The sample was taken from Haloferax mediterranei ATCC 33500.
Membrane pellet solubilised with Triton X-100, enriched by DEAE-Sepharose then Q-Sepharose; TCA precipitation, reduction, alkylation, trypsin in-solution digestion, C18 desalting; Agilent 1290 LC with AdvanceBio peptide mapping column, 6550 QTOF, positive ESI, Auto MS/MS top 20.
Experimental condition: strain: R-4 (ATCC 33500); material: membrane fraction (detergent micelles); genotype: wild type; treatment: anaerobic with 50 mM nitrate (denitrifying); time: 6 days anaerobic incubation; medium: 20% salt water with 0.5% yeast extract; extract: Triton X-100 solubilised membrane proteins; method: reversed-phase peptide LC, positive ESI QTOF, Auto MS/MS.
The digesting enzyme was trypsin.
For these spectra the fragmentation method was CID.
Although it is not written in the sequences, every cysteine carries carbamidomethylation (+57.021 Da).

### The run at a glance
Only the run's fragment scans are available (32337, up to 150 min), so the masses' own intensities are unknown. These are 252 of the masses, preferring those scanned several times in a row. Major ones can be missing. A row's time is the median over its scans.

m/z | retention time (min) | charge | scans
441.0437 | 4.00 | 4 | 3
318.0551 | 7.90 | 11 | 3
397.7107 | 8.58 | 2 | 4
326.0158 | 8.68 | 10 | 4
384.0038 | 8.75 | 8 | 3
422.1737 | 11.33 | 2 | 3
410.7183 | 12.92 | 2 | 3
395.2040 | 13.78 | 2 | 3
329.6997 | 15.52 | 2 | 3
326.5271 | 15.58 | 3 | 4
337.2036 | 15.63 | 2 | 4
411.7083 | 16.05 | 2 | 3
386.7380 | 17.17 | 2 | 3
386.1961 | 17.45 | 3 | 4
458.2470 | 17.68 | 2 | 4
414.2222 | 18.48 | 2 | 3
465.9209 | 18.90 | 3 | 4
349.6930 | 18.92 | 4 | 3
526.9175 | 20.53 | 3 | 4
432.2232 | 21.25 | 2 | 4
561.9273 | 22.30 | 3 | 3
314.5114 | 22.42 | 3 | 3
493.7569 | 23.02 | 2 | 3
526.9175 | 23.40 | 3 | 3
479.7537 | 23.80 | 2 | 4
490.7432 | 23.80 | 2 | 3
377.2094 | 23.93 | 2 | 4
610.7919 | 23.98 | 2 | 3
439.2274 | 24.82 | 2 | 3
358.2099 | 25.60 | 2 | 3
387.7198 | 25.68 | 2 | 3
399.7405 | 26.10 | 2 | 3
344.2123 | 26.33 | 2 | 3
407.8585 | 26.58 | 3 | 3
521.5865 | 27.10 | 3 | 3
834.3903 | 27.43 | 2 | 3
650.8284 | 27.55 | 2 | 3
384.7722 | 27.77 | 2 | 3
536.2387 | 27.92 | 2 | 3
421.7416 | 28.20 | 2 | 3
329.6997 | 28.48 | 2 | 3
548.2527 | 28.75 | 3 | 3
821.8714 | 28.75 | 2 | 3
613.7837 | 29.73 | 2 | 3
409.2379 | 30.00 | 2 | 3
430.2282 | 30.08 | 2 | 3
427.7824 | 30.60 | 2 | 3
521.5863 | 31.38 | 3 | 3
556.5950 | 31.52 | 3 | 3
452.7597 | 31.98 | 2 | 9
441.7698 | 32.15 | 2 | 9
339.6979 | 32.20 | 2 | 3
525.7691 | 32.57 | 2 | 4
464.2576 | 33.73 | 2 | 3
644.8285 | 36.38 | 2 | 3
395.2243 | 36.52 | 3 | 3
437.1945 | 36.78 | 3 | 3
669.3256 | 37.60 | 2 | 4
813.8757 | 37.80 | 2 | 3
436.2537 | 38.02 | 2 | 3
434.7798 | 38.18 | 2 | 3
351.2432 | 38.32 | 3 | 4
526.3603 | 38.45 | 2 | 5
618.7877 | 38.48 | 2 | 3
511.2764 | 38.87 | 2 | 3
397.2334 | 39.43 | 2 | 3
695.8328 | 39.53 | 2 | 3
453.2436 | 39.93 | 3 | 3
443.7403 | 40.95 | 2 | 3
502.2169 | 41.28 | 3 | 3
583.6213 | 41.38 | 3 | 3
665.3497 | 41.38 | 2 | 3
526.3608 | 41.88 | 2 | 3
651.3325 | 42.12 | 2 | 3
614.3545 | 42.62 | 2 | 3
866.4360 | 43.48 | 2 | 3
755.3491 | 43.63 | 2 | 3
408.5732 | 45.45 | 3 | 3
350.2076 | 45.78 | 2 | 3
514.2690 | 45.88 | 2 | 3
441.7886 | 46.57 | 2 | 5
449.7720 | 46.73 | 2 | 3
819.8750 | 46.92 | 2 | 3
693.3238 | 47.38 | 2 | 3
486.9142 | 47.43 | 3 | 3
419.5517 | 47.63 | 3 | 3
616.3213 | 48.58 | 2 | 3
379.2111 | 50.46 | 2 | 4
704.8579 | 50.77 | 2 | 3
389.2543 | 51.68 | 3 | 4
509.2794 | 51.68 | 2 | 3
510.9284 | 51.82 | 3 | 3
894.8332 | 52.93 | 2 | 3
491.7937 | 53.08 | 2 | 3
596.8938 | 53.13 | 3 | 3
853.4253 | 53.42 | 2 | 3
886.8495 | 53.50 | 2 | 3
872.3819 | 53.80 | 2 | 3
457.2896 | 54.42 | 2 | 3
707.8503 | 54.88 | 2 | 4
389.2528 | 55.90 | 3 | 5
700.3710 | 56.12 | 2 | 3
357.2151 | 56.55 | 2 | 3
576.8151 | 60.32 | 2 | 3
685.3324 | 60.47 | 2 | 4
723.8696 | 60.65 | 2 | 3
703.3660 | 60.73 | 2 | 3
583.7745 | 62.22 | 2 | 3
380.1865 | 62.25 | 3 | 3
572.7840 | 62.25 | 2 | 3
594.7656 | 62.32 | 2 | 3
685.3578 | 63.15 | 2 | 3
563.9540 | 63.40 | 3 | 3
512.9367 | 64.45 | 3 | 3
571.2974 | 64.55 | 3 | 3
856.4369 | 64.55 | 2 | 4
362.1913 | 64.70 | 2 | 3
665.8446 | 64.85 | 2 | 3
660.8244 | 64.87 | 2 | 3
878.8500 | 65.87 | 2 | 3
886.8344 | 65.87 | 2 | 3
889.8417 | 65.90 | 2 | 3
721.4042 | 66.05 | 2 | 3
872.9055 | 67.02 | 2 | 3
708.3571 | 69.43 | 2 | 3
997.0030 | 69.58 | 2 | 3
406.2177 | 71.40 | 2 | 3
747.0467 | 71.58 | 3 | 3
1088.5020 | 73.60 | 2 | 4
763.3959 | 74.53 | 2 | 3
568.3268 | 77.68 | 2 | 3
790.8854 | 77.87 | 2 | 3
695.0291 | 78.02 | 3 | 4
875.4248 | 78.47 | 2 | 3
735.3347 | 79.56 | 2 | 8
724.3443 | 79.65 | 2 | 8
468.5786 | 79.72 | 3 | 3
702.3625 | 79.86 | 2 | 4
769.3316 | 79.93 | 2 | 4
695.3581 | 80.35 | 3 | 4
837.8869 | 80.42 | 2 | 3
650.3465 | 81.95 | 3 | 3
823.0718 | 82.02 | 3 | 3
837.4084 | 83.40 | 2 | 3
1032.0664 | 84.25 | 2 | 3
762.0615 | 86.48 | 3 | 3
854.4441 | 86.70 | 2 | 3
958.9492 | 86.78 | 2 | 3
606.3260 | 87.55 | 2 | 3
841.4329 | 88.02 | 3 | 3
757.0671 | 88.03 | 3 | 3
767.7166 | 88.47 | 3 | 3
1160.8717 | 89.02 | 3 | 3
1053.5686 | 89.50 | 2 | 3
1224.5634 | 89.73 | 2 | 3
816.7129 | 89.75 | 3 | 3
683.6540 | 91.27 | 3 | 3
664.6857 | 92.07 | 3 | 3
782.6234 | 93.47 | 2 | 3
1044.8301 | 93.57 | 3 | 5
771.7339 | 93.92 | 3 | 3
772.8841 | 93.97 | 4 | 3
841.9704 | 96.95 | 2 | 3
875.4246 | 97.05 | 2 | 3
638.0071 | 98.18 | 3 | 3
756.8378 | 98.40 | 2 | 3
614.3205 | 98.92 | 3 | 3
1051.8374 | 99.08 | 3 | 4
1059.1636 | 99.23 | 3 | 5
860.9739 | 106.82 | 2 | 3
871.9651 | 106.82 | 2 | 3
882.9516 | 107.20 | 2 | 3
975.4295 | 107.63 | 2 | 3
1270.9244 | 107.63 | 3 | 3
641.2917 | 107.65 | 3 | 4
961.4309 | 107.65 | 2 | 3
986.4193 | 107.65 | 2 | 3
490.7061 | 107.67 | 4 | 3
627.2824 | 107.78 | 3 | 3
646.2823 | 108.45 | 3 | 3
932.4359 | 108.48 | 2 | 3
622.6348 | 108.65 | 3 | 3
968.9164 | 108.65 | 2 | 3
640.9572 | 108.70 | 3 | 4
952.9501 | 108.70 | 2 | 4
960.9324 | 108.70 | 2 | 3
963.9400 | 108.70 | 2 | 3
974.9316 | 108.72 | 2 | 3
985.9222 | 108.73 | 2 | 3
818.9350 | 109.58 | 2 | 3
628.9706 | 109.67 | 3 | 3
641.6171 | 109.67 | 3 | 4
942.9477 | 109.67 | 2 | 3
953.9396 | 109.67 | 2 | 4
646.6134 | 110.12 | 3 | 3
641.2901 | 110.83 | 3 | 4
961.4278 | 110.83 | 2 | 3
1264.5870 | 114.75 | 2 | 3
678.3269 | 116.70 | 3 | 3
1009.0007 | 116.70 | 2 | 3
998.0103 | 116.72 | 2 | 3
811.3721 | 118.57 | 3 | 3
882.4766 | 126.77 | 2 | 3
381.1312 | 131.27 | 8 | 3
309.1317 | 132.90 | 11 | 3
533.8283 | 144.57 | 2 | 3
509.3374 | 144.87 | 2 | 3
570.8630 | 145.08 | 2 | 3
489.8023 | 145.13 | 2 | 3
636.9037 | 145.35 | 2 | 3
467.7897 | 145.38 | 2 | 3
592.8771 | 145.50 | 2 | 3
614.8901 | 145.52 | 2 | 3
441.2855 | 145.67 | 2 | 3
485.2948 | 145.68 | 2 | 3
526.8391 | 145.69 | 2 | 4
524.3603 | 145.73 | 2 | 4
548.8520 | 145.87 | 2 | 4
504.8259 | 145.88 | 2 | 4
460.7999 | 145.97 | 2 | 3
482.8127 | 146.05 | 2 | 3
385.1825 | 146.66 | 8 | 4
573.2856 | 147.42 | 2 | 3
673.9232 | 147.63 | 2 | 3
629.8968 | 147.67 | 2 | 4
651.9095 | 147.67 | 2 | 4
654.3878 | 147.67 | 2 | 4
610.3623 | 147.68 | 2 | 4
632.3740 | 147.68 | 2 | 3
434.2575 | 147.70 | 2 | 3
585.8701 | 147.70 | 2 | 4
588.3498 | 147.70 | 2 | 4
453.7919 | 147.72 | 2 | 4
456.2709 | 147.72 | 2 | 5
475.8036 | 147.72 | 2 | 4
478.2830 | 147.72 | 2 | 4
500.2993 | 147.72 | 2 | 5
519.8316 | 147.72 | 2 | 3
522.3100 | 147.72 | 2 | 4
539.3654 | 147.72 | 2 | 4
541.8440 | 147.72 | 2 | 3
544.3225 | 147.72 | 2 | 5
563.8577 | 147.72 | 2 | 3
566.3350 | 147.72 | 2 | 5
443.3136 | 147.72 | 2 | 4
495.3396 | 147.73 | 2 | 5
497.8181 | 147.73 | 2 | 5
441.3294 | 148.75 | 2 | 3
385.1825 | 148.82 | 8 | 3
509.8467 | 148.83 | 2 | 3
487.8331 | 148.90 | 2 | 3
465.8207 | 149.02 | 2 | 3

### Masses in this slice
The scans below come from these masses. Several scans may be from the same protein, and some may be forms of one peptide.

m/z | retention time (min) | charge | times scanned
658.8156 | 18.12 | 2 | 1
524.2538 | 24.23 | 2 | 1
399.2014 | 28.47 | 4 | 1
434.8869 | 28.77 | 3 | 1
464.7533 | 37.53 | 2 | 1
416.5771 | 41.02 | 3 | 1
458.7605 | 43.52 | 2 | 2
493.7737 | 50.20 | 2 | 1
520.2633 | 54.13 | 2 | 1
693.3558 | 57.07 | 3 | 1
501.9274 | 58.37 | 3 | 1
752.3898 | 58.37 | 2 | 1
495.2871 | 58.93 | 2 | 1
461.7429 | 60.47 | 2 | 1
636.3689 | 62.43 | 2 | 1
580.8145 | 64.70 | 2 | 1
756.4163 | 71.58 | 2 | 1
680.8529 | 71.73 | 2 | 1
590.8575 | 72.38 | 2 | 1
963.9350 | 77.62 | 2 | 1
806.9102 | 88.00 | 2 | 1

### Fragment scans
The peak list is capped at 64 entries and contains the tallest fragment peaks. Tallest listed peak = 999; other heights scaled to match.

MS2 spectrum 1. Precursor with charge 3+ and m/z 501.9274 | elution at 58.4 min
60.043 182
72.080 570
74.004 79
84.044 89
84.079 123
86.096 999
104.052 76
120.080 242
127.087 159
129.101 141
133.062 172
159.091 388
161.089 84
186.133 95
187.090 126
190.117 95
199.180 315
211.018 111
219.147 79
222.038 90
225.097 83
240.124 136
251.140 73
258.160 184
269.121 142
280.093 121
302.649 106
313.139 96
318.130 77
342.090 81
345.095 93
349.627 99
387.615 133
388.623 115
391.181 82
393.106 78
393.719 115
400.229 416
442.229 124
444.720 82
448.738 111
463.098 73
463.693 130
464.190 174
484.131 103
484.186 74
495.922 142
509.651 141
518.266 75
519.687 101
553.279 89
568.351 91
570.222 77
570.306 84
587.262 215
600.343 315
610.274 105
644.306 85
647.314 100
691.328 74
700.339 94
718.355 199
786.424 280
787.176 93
Ion assignments: 400.229 is y3 | 251.140 is y4 2+ | 600.343 is y5 | 786.424 is y6 | 393.719 is y6 2+ | 718.355 is b6 | 587.262 is b5-H2O | 700.339 is b6-H2O | 495.922 is prec-H2O 3+ | 60.043 is Imm-S | 72.080 is Imm-V | 84.044 is Imm-Q-NH3 | 86.096 is Imm-L/I | 104.052 is Imm-M | 159.091 is Imm-W
Peptide matches: {"MK[+43.0058]TNSLWVTPQR": "very low", "[+43.0058]-MKTNSLWVTPQR": "very low"}
The doubt is over which residue is modified.

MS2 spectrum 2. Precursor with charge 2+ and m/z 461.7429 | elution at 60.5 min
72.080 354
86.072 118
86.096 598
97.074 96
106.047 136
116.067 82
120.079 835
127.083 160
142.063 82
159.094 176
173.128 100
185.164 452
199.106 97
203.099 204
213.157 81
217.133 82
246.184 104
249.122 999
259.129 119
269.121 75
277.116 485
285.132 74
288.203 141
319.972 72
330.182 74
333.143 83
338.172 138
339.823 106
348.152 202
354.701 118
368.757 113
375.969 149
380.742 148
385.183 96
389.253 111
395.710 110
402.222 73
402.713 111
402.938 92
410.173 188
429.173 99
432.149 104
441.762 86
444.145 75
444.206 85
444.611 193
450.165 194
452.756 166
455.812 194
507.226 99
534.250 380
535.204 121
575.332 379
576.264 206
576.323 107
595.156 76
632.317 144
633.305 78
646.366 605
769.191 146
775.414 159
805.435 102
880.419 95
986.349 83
Ion assignments: 288.203 is y2 | 389.253 is y3 | 575.332 is y4 | 646.366 is y5 | 775.414 is y6 | 277.116 is b2 | 348.152 is b3 | 249.122 is a2 | 86.096 is Imm-L/I | 120.079 is Imm-F | 159.094 is Imm-W
Peptide matches: {"FEAWTLR": "high"}

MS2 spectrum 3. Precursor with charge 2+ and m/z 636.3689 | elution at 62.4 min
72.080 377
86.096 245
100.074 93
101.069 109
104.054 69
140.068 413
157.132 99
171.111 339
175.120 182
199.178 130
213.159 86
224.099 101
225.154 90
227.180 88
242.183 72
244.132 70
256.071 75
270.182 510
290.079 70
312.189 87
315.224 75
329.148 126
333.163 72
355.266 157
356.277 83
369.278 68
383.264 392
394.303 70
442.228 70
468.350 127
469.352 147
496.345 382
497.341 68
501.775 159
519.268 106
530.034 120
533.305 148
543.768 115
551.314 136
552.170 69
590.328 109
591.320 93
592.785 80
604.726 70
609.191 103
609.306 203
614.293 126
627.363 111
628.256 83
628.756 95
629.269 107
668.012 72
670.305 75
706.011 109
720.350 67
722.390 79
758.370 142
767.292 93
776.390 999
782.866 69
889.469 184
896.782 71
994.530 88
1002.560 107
Ion assignments: 175.120 is y1 | 533.305 is y5 | 590.328 is y6 | 776.390 is y8 | 889.469 is y9 | 1002.560 is y10 | 501.775 is y10 2+ | 551.314 is y11 2+ | 171.111 is b2 | 270.182 is b3 | 383.264 is b4 | 496.345 is b5 | 758.370 is y8-H2O | 242.183 is a3 | 627.363 is prec-H2O 2+ | 213.159 is int(VL) | 72.080 is Imm-V | 86.096 is Imm-L/I
Peptide matches: {"IGVLIGEGGSTLR": "high"}

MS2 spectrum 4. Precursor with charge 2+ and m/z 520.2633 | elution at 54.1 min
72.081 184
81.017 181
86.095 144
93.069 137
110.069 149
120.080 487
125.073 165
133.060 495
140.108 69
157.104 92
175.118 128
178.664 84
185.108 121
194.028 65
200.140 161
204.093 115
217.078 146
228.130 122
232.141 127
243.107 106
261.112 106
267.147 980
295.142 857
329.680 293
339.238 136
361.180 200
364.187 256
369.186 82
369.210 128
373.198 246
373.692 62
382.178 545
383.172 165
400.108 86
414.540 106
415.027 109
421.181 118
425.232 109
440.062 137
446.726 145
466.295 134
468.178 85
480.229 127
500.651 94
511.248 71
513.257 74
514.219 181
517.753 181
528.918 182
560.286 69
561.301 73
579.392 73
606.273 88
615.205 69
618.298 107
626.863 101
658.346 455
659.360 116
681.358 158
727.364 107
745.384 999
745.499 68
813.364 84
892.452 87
Ion assignments: 175.118 is y1 | 361.180 is y3 | 561.301 is y5 | 658.346 is y6 | 329.680 is y6 2+ | 745.384 is y7 | 373.198 is y7 2+ | 892.452 is y8 | 446.726 is y8 2+ | 295.142 is b2 | 382.178 is b3 | 727.364 is y7-H2O | 364.187 is y7-H2O 2+ | 267.147 is a2 | 369.210 is int(PSLA) | 86.095 is Imm-L/I | 120.080 is Imm-F
Peptide matches: {"FFSPSLADR": "high"}

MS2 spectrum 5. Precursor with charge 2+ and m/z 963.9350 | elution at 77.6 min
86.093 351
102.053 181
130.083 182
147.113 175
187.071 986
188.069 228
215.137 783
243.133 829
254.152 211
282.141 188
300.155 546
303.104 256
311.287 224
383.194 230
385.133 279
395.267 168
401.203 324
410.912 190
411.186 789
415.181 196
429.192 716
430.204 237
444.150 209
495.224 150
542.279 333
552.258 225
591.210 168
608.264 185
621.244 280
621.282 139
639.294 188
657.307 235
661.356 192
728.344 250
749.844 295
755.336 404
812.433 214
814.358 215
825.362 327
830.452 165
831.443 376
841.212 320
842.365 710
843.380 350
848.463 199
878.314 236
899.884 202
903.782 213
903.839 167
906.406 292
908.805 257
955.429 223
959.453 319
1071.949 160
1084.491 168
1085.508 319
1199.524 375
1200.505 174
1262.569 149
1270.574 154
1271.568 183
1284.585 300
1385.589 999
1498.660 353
Ion assignments: 147.113 is y1 | 608.264 is y6 | 755.336 is y7 | 842.365 is y8 | 1084.491 is y10 | 1199.524 is y11 | 1270.574 is y12 | 1385.589 is y13 | 1498.660 is y14 | 749.844 is y14 2+ | 814.358 is y15 2+ | 243.133 is b2 | 300.155 is b3 | 429.192 is b4 | 542.279 is b5 | 657.307 is b6 | 728.344 is b7 | 843.380 is b8 | 1085.508 is b10 | 282.141 is b3-H2O | 411.186 is b4-H2O | 639.294 is b6-H2O | 825.362 is b8-H2O | 215.137 is a2 | 401.203 is a4 | 955.429 is prec-NH3 2+ | 187.071 is int(GE) | 415.181 is int(GEID) | 1271.568 is y12 isotope
Peptide matches: {"EIGEIDADEISFGGMTDK": "high"}

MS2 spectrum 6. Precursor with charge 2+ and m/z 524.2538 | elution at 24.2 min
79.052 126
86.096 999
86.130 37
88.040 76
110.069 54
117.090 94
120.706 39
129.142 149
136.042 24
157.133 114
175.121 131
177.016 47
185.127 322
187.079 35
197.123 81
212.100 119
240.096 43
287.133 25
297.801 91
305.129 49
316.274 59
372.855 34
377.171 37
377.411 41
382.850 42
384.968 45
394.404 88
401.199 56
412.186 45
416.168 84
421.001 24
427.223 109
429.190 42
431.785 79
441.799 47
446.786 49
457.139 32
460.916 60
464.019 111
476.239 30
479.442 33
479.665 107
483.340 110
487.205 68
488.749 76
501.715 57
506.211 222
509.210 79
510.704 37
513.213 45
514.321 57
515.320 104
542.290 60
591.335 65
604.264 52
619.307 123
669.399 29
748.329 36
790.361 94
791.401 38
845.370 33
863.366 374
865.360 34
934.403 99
Ion assignments: 175.121 is y1 | 377.171 is y3 | 506.211 is y4 | 619.307 is y5 | 748.329 is y6 | 863.366 is y7 | 934.403 is y8 | 185.127 is b2 | 429.190 is b4 | 542.290 is b5 | 845.370 is y7-H2O | 157.133 is a2 | 401.199 is a4 | 86.096 is Imm-L/I | 88.040 is Imm-D
Peptide matches: {"IADEIESDR": "high"}

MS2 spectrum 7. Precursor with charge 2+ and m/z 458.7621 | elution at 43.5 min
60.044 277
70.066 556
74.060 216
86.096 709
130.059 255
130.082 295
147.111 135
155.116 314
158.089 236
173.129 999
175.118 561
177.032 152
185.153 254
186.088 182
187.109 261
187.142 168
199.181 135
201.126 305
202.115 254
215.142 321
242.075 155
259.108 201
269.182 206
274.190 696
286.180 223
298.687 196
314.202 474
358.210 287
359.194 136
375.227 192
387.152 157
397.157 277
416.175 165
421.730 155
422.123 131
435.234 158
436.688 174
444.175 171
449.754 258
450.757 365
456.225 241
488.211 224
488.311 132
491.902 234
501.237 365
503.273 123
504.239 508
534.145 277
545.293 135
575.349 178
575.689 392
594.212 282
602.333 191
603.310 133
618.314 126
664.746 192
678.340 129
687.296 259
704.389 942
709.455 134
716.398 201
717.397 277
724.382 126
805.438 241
Ion assignments: none made
Peptide matches: no reliable match

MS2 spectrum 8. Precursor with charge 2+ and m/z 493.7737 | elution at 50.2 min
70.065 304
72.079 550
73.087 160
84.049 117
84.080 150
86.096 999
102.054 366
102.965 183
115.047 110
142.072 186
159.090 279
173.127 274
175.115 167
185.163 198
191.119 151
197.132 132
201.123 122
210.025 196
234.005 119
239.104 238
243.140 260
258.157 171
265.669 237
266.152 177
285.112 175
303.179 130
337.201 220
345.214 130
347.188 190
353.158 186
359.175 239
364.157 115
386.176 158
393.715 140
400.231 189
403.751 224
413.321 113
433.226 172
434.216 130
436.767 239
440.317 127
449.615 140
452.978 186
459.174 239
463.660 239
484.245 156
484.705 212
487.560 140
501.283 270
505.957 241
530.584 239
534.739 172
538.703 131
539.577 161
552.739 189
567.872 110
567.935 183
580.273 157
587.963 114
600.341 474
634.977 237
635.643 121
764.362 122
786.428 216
Ion assignments: 303.179 is y2 | 400.231 is y3 | 501.283 is y4 | 600.341 is y5 | 786.428 is y6 | 393.715 is y6 2+ | 201.123 is b2 | 484.245 is y4-NH3 | 173.127 is a2 | 70.065 is Imm-P | 72.079 is Imm-V | 86.096 is Imm-L/I | 159.090 is Imm-W
Peptide matches: {"SLWVTPQR": "high"}

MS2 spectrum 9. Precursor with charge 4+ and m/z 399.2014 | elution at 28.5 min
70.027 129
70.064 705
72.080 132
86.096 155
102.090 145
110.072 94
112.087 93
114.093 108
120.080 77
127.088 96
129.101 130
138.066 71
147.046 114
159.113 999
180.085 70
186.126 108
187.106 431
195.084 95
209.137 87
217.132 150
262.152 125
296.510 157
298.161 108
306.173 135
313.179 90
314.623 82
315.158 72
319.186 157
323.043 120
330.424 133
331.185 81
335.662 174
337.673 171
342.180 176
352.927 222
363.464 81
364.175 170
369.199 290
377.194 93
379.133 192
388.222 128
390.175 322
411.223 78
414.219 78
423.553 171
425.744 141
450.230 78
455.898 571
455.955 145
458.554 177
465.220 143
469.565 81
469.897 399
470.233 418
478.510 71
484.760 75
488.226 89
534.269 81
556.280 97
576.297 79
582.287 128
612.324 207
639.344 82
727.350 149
Ion assignments: none made
Peptide matches: none found

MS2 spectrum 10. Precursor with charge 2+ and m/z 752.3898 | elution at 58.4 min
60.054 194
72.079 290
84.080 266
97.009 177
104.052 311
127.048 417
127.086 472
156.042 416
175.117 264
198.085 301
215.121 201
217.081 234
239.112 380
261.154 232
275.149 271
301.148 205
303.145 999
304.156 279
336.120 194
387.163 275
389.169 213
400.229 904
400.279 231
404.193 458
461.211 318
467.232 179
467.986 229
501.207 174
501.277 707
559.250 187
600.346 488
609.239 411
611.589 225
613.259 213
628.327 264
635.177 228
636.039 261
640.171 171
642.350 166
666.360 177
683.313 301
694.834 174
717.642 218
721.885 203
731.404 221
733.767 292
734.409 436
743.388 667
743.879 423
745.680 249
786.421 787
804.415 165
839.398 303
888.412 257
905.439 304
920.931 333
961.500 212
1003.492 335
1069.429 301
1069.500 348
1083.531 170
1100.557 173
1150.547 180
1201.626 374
Compared with scan 8, the neutral mass is about 517.23 Da heavier. Shared peaks include scan 8's y3, y4, y5 and y6.
Ion assignments: 175.117 is y1 | 400.229 is y3 | 501.277 is y4 | 600.346 is y5 | 786.421 is y6 | 1100.557 is y9 | 303.145 is b2 | 404.193 is b3 | 1003.492 is b8 | 1201.626 is b10 | 1083.531 is y9-NH3 | 387.163 is b3-NH3 | 501.207 is b4-NH3 | 275.149 is a2 | 743.388 is prec-H2O 2+ | 743.879 is prec-NH3 2+ | 72.079 is Imm-V | 104.052 is Imm-M
Peptide matches: {"MK[+43.0058]TNSLWVTPQR": "medium", "[+43.0058]-MKTNSLWVTPQR": "very low"}
The doubt is over which residue is modified.

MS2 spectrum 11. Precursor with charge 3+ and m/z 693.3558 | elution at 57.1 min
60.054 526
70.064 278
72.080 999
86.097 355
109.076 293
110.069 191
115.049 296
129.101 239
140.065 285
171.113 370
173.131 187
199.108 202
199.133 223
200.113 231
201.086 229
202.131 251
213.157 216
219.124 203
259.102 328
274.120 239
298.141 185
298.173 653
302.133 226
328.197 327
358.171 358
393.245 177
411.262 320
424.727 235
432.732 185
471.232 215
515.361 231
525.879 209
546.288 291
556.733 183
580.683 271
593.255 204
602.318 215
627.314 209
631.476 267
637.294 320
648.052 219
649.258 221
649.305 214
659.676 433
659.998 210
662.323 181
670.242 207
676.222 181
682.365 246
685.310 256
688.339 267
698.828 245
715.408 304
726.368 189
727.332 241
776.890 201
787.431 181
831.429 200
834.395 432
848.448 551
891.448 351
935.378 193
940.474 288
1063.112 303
Ion assignments: 602.318 is y5 | 715.408 is y6 | 698.828 is y13 2+ | 776.890 is y15 2+ | 834.395 is y16 2+ | 940.474 is y18 2+ | 627.314 is y18 3+ | 199.108 is b2 | 298.173 is b3 | 411.262 is b4 | 682.365 is b7 | 546.288 is y10-NH3 2+ | 393.245 is b4-H2O | 171.113 is a2 | 70.064 is Imm-P | 72.080 is Imm-V | 86.097 is Imm-L/I | 110.069 is Imm-H
Peptide matches: {"TPVLDVGCGAGQHALAVQER": "fairly high"}

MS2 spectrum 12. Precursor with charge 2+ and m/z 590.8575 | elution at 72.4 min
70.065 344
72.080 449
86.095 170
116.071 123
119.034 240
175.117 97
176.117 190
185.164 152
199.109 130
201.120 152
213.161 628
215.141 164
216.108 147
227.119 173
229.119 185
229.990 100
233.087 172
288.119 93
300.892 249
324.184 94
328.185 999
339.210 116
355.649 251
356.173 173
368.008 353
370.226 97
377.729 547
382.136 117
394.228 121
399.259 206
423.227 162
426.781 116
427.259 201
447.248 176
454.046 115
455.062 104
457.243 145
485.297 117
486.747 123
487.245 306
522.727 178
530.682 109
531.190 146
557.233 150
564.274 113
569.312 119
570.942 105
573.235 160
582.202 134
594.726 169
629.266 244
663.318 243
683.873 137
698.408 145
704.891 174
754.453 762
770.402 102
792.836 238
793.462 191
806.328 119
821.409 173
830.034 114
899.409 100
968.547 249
Ion assignments: 175.117 is y1 | 754.453 is y7 | 377.729 is y7 2+ | 968.547 is y9 | 213.161 is b2 | 328.185 is b3 | 427.259 is b4 | 793.462 is b8 | 185.164 is a2 | 399.259 is a4 | 70.065 is Imm-P | 72.080 is Imm-V | 86.095 is Imm-L/I
Peptide matches: {"VLDVPGVINVR": "fairly high"}

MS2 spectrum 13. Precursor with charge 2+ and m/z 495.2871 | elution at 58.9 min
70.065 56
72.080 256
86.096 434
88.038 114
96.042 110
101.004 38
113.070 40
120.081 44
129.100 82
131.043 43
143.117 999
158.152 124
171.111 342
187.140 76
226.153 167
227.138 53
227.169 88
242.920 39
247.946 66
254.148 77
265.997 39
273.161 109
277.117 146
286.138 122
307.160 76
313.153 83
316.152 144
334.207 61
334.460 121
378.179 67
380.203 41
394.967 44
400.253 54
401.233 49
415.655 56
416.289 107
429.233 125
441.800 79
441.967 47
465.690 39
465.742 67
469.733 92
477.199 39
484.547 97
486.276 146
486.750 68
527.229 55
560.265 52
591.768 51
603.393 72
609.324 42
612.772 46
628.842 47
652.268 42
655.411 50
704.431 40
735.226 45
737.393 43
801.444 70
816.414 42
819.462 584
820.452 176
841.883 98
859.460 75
Ion assignments: 603.393 is y5 | 704.431 is y6 | 819.462 is y7 | 171.111 is b2 | 286.138 is b3 | 129.100 is y1-H2O | 801.444 is y7-H2O | 401.233 is y7-H2O 2+ | 143.117 is a2 | 486.276 is prec-H2O 2+ | 429.233 is int(VDTI) | 72.080 is Imm-V | 86.096 is Imm-L/I | 88.038 is Imm-D
Peptide matches: {"AVDTIVLMK": "fairly high"}

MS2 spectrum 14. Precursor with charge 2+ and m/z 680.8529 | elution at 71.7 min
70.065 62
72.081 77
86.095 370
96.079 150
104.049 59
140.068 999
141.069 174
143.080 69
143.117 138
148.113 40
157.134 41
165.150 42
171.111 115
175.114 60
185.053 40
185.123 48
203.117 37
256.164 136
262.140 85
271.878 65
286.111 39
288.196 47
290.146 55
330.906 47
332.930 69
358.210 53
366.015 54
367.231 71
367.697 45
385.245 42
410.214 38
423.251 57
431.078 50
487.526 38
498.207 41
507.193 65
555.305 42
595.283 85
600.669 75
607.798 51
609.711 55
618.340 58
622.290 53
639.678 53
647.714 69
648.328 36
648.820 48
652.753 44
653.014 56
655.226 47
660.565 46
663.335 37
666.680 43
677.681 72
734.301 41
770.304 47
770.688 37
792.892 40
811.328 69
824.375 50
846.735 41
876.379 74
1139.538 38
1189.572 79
Ion assignments: none made
Peptide matches: no confident match

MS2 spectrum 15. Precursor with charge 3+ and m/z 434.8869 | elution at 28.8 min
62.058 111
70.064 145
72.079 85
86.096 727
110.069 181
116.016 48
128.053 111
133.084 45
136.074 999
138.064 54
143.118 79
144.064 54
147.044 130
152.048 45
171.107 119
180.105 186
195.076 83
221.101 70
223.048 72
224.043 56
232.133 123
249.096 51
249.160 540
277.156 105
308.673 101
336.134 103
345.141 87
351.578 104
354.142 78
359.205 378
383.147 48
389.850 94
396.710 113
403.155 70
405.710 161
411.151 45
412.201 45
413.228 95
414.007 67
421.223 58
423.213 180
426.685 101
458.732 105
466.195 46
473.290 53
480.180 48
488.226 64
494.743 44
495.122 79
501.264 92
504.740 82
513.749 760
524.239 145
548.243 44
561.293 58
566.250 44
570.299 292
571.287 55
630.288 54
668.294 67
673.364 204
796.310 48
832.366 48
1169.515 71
Ion assignments: 359.205 is y3 | 180.105 is y3 2+ | 308.673 is y6 2+ | 673.364 is y7 | 405.710 is y8 2+ | 513.749 is y10 2+ | 570.299 is y11 2+ | 277.156 is b2 | 630.288 is b5 | 396.710 is y8-H2O 2+ | 504.740 is y10-H2O 2+ | 561.293 is y11-H2O 2+ | 249.160 is a2 | 354.142 is int(SEH) | 70.064 is Imm-P | 86.096 is Imm-L/I | 110.069 is Imm-H | 136.074 is Imm-Y
Peptide matches: {"YLSEHGSGLPSR": "high"}

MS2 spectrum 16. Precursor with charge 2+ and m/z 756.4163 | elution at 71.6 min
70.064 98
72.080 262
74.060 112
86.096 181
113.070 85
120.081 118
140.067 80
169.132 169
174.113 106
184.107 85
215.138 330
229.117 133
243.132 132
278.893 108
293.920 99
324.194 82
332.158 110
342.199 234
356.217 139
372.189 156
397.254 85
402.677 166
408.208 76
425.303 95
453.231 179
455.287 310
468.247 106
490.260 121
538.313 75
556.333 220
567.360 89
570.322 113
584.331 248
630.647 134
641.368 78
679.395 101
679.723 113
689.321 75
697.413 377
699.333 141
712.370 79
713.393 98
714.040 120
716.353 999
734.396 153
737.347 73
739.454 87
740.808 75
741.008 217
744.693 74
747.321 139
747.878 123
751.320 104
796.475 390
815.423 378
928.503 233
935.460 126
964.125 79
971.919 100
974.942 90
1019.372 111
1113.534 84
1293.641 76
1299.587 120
Ion assignments: 490.260 is y4 | 716.353 is y6 | 815.423 is y7 | 408.208 is y7 2+ | 928.503 is y8 | 243.132 is b2 | 342.199 is b3 | 584.331 is b5 | 697.413 is b6 | 796.475 is b7 | 699.333 is y6-NH3 | 324.194 is b3-H2O | 453.231 is b4-H2O | 679.395 is b6-H2O | 215.138 is a2 | 556.333 is a5 | 229.117 is int(VE) | 356.217 is int(ELL) | 455.287 is int(IVEL) | 70.064 is Imm-P | 72.080 is Imm-V | 86.096 is Imm-L/I
Peptide matches: {"EIVELLVPESQQK": "high"}

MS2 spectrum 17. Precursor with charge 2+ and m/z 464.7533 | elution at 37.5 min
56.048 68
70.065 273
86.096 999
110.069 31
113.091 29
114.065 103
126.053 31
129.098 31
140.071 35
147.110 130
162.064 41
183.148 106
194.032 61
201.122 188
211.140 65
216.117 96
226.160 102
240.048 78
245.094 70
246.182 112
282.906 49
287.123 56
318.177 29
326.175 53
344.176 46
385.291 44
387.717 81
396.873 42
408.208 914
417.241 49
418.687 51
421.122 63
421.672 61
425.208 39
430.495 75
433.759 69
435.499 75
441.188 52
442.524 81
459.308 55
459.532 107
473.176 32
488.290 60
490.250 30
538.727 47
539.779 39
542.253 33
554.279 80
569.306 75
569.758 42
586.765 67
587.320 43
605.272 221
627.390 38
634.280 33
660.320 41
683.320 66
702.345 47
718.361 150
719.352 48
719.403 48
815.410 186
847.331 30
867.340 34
Ion assignments: 147.110 is y1 | 246.182 is y2 | 490.250 is y4 | 605.272 is y5 | 718.361 is y6 | 815.410 is y7 | 408.208 is y7 2+ | 211.140 is b2 | 554.279 is b5 | 683.320 is b6 | 183.148 is a2 | 70.065 is Imm-P | 86.096 is Imm-L/I
Peptide matches: {"IPLDDEVK": "high"}

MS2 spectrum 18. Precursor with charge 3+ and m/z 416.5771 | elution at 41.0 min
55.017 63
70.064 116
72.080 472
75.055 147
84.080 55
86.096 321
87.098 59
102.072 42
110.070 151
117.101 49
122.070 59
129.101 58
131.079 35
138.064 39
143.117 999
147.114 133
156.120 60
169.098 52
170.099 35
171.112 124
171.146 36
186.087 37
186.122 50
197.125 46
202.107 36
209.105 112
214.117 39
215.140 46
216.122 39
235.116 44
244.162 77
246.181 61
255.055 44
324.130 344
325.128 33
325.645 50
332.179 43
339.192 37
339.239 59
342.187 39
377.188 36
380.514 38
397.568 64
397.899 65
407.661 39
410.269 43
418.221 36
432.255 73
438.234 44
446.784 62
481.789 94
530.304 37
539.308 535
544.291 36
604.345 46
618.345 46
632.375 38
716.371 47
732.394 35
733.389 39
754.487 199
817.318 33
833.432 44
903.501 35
Ion assignments: 147.114 is y1 | 246.181 is y2 | 754.487 is y8 | 481.789 is y10 2+ | 539.308 is y11 2+ | 397.568 is y12 3+ | 171.112 is b2 | 129.101 is y1-H2O | 530.304 is y11-H2O 2+ | 143.117 is a2 | 209.105 is int(AH) | 214.117 is int(AAA) | 324.130 is int(DAH) | 70.064 is Imm-P | 72.080 is Imm-V | 84.080 is Imm-K-NH3 | 86.096 is Imm-L/I | 110.070 is Imm-H | 87.098 is Imm-L/I isotope | 397.899 is y12 3+ isotope
Peptide matches: {"GIDAHPVVAAAVK": "fairly high"}

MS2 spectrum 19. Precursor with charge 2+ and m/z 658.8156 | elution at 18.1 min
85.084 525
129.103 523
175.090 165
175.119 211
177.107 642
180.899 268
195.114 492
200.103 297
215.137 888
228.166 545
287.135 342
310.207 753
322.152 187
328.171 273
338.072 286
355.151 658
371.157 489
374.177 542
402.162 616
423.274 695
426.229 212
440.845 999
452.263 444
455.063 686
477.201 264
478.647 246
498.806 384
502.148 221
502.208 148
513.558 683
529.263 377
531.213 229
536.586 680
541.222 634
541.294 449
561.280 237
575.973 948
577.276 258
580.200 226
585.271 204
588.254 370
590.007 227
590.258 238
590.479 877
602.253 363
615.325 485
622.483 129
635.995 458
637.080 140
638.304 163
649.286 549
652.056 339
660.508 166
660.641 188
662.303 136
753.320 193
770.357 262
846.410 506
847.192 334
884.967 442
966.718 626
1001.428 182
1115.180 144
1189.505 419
Ion assignments: none made
Peptide matches: no confident match

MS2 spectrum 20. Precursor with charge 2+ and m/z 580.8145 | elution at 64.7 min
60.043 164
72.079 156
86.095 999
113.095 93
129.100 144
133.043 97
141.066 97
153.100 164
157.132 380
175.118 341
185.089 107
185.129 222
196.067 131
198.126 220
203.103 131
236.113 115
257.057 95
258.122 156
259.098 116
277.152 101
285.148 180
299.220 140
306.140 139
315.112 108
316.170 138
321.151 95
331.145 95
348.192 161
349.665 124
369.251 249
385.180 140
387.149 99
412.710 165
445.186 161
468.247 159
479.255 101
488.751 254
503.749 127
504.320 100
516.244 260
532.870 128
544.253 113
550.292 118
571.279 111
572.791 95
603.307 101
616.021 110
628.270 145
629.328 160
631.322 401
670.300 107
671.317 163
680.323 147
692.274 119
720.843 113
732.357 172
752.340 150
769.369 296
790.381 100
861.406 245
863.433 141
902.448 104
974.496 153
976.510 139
Ion assignments: 175.118 is y1 | 516.244 is y4 | 629.328 is y5 | 863.433 is y7 | 976.510 is y8 | 185.129 is b2 | 369.251 is b4 | 157.132 is a2 | 348.192 is int(LAY) | 86.095 is Imm-L/I
Peptide matches: {"AILAYLPEDR": "fairly high"}
Likely co-fragmented peptide: VNAVCPGAIETPMIDR (3+, m/z 581.62): 544.253 is b5 | 631.322 is y5 | 769.369 is b8 | 974.496 is y8

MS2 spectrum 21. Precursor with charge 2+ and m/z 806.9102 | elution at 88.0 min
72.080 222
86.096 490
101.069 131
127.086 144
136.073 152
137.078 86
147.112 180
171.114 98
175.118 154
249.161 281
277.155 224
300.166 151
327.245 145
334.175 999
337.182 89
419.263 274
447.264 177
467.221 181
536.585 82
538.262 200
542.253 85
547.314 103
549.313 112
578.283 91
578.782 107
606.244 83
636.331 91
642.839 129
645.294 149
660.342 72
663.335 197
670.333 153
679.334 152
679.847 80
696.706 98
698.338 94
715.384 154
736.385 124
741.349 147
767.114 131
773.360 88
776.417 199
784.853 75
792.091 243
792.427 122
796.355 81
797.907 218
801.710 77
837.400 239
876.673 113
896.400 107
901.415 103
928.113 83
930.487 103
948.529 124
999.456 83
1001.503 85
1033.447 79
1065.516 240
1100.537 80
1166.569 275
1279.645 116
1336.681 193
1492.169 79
Ion assignments: 175.118 is y1 | 467.221 is y3 | 538.262 is y4 | 837.400 is y7 | 1065.516 is y9 | 1166.569 is y10 | 1279.645 is y11 | 1336.681 is y12 | 277.155 is b2 | 334.175 is b3 | 447.264 is b4 | 663.335 is b6 | 776.417 is b7 | 249.161 is a2 | 419.263 is a4 | 797.907 is prec-H2O 2+ | 171.114 is int(GL) | 86.096 is Imm-L/I | 136.073 is Imm-Y
Peptide matches: {"LYGLTDLGELAYER": "fairly high"}

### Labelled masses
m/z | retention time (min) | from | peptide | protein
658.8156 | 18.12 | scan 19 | not assigned | -
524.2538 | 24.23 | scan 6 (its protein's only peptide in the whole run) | IADEIESDR | Oxidoreductase (I3R9K5) (rests on one peptide)
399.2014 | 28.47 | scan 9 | not assigned | -
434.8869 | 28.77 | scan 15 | YLSEHGSGLPSR | Transcriptional regulator (I3R4N0)
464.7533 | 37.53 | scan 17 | IPLDDEVK | Transcriptional regulator (I3R4N0)
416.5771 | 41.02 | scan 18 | GIDAHPVVAAAVK | pchB
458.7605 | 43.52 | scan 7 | not assigned | -
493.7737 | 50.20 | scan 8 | SLWVTPQR | pacF
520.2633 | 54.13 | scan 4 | FFSPSLADR | Transcriptional regulator (I3R4N0)
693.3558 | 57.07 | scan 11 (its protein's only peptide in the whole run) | TPVLDVGCGAGQHALAVQER | Methyltransferase domain-containing protein (I3R4F6) (rests on one peptide)
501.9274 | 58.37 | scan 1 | MK[+43.0058]TNSLWVTPQR (only a guess) | pacF, if the peptide is right
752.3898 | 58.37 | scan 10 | MK[+43.0058]TNSLWVTPQR (site uncertain) | pacF
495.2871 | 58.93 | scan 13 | AVDTIVLMK | pchB
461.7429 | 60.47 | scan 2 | FEAWTLR | pchB
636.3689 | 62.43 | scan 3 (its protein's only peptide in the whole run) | IGVLIGEGGSTLR | RNA-processing protein (I3R0X5) (rests on one peptide)
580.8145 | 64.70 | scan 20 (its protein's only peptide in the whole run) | AILAYLPEDR | arcR2 (rests on one peptide)
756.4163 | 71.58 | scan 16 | EIVELLVPESQQK | Transcriptional regulator (I3R4N0)
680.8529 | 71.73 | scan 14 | not assigned | -
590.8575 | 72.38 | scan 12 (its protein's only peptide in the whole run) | VLDVPGVINVR | trh2 (rests on one peptide)
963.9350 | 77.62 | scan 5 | EIGEIDADEISFGGMTDK | pacF
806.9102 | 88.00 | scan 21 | LYGLTDLGELAYER | Transcriptional regulator (I3R4N0)

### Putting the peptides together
- Scans 2, 13 and 18: 3 peptides of Potassium channel protein (pchB, I3R1Q8). These scans cover residues 213-221, 260-266 and 304-316 of its 402 residues.
- Scans 4, 15, 16, 17 and 21: 5 peptides of Transcriptional regulator (HFX_1482, I3R4N0). These scans cover residues 23-34, 57-69, 72-85, 134-142 and 188-195 of its 225 residues.
- Scans 5, 8 and 10: 3 peptides of PacF protein (pacF, I3RB88). These scans cover residues 41-70 of its 106 residues. Scan 1 may belong here too.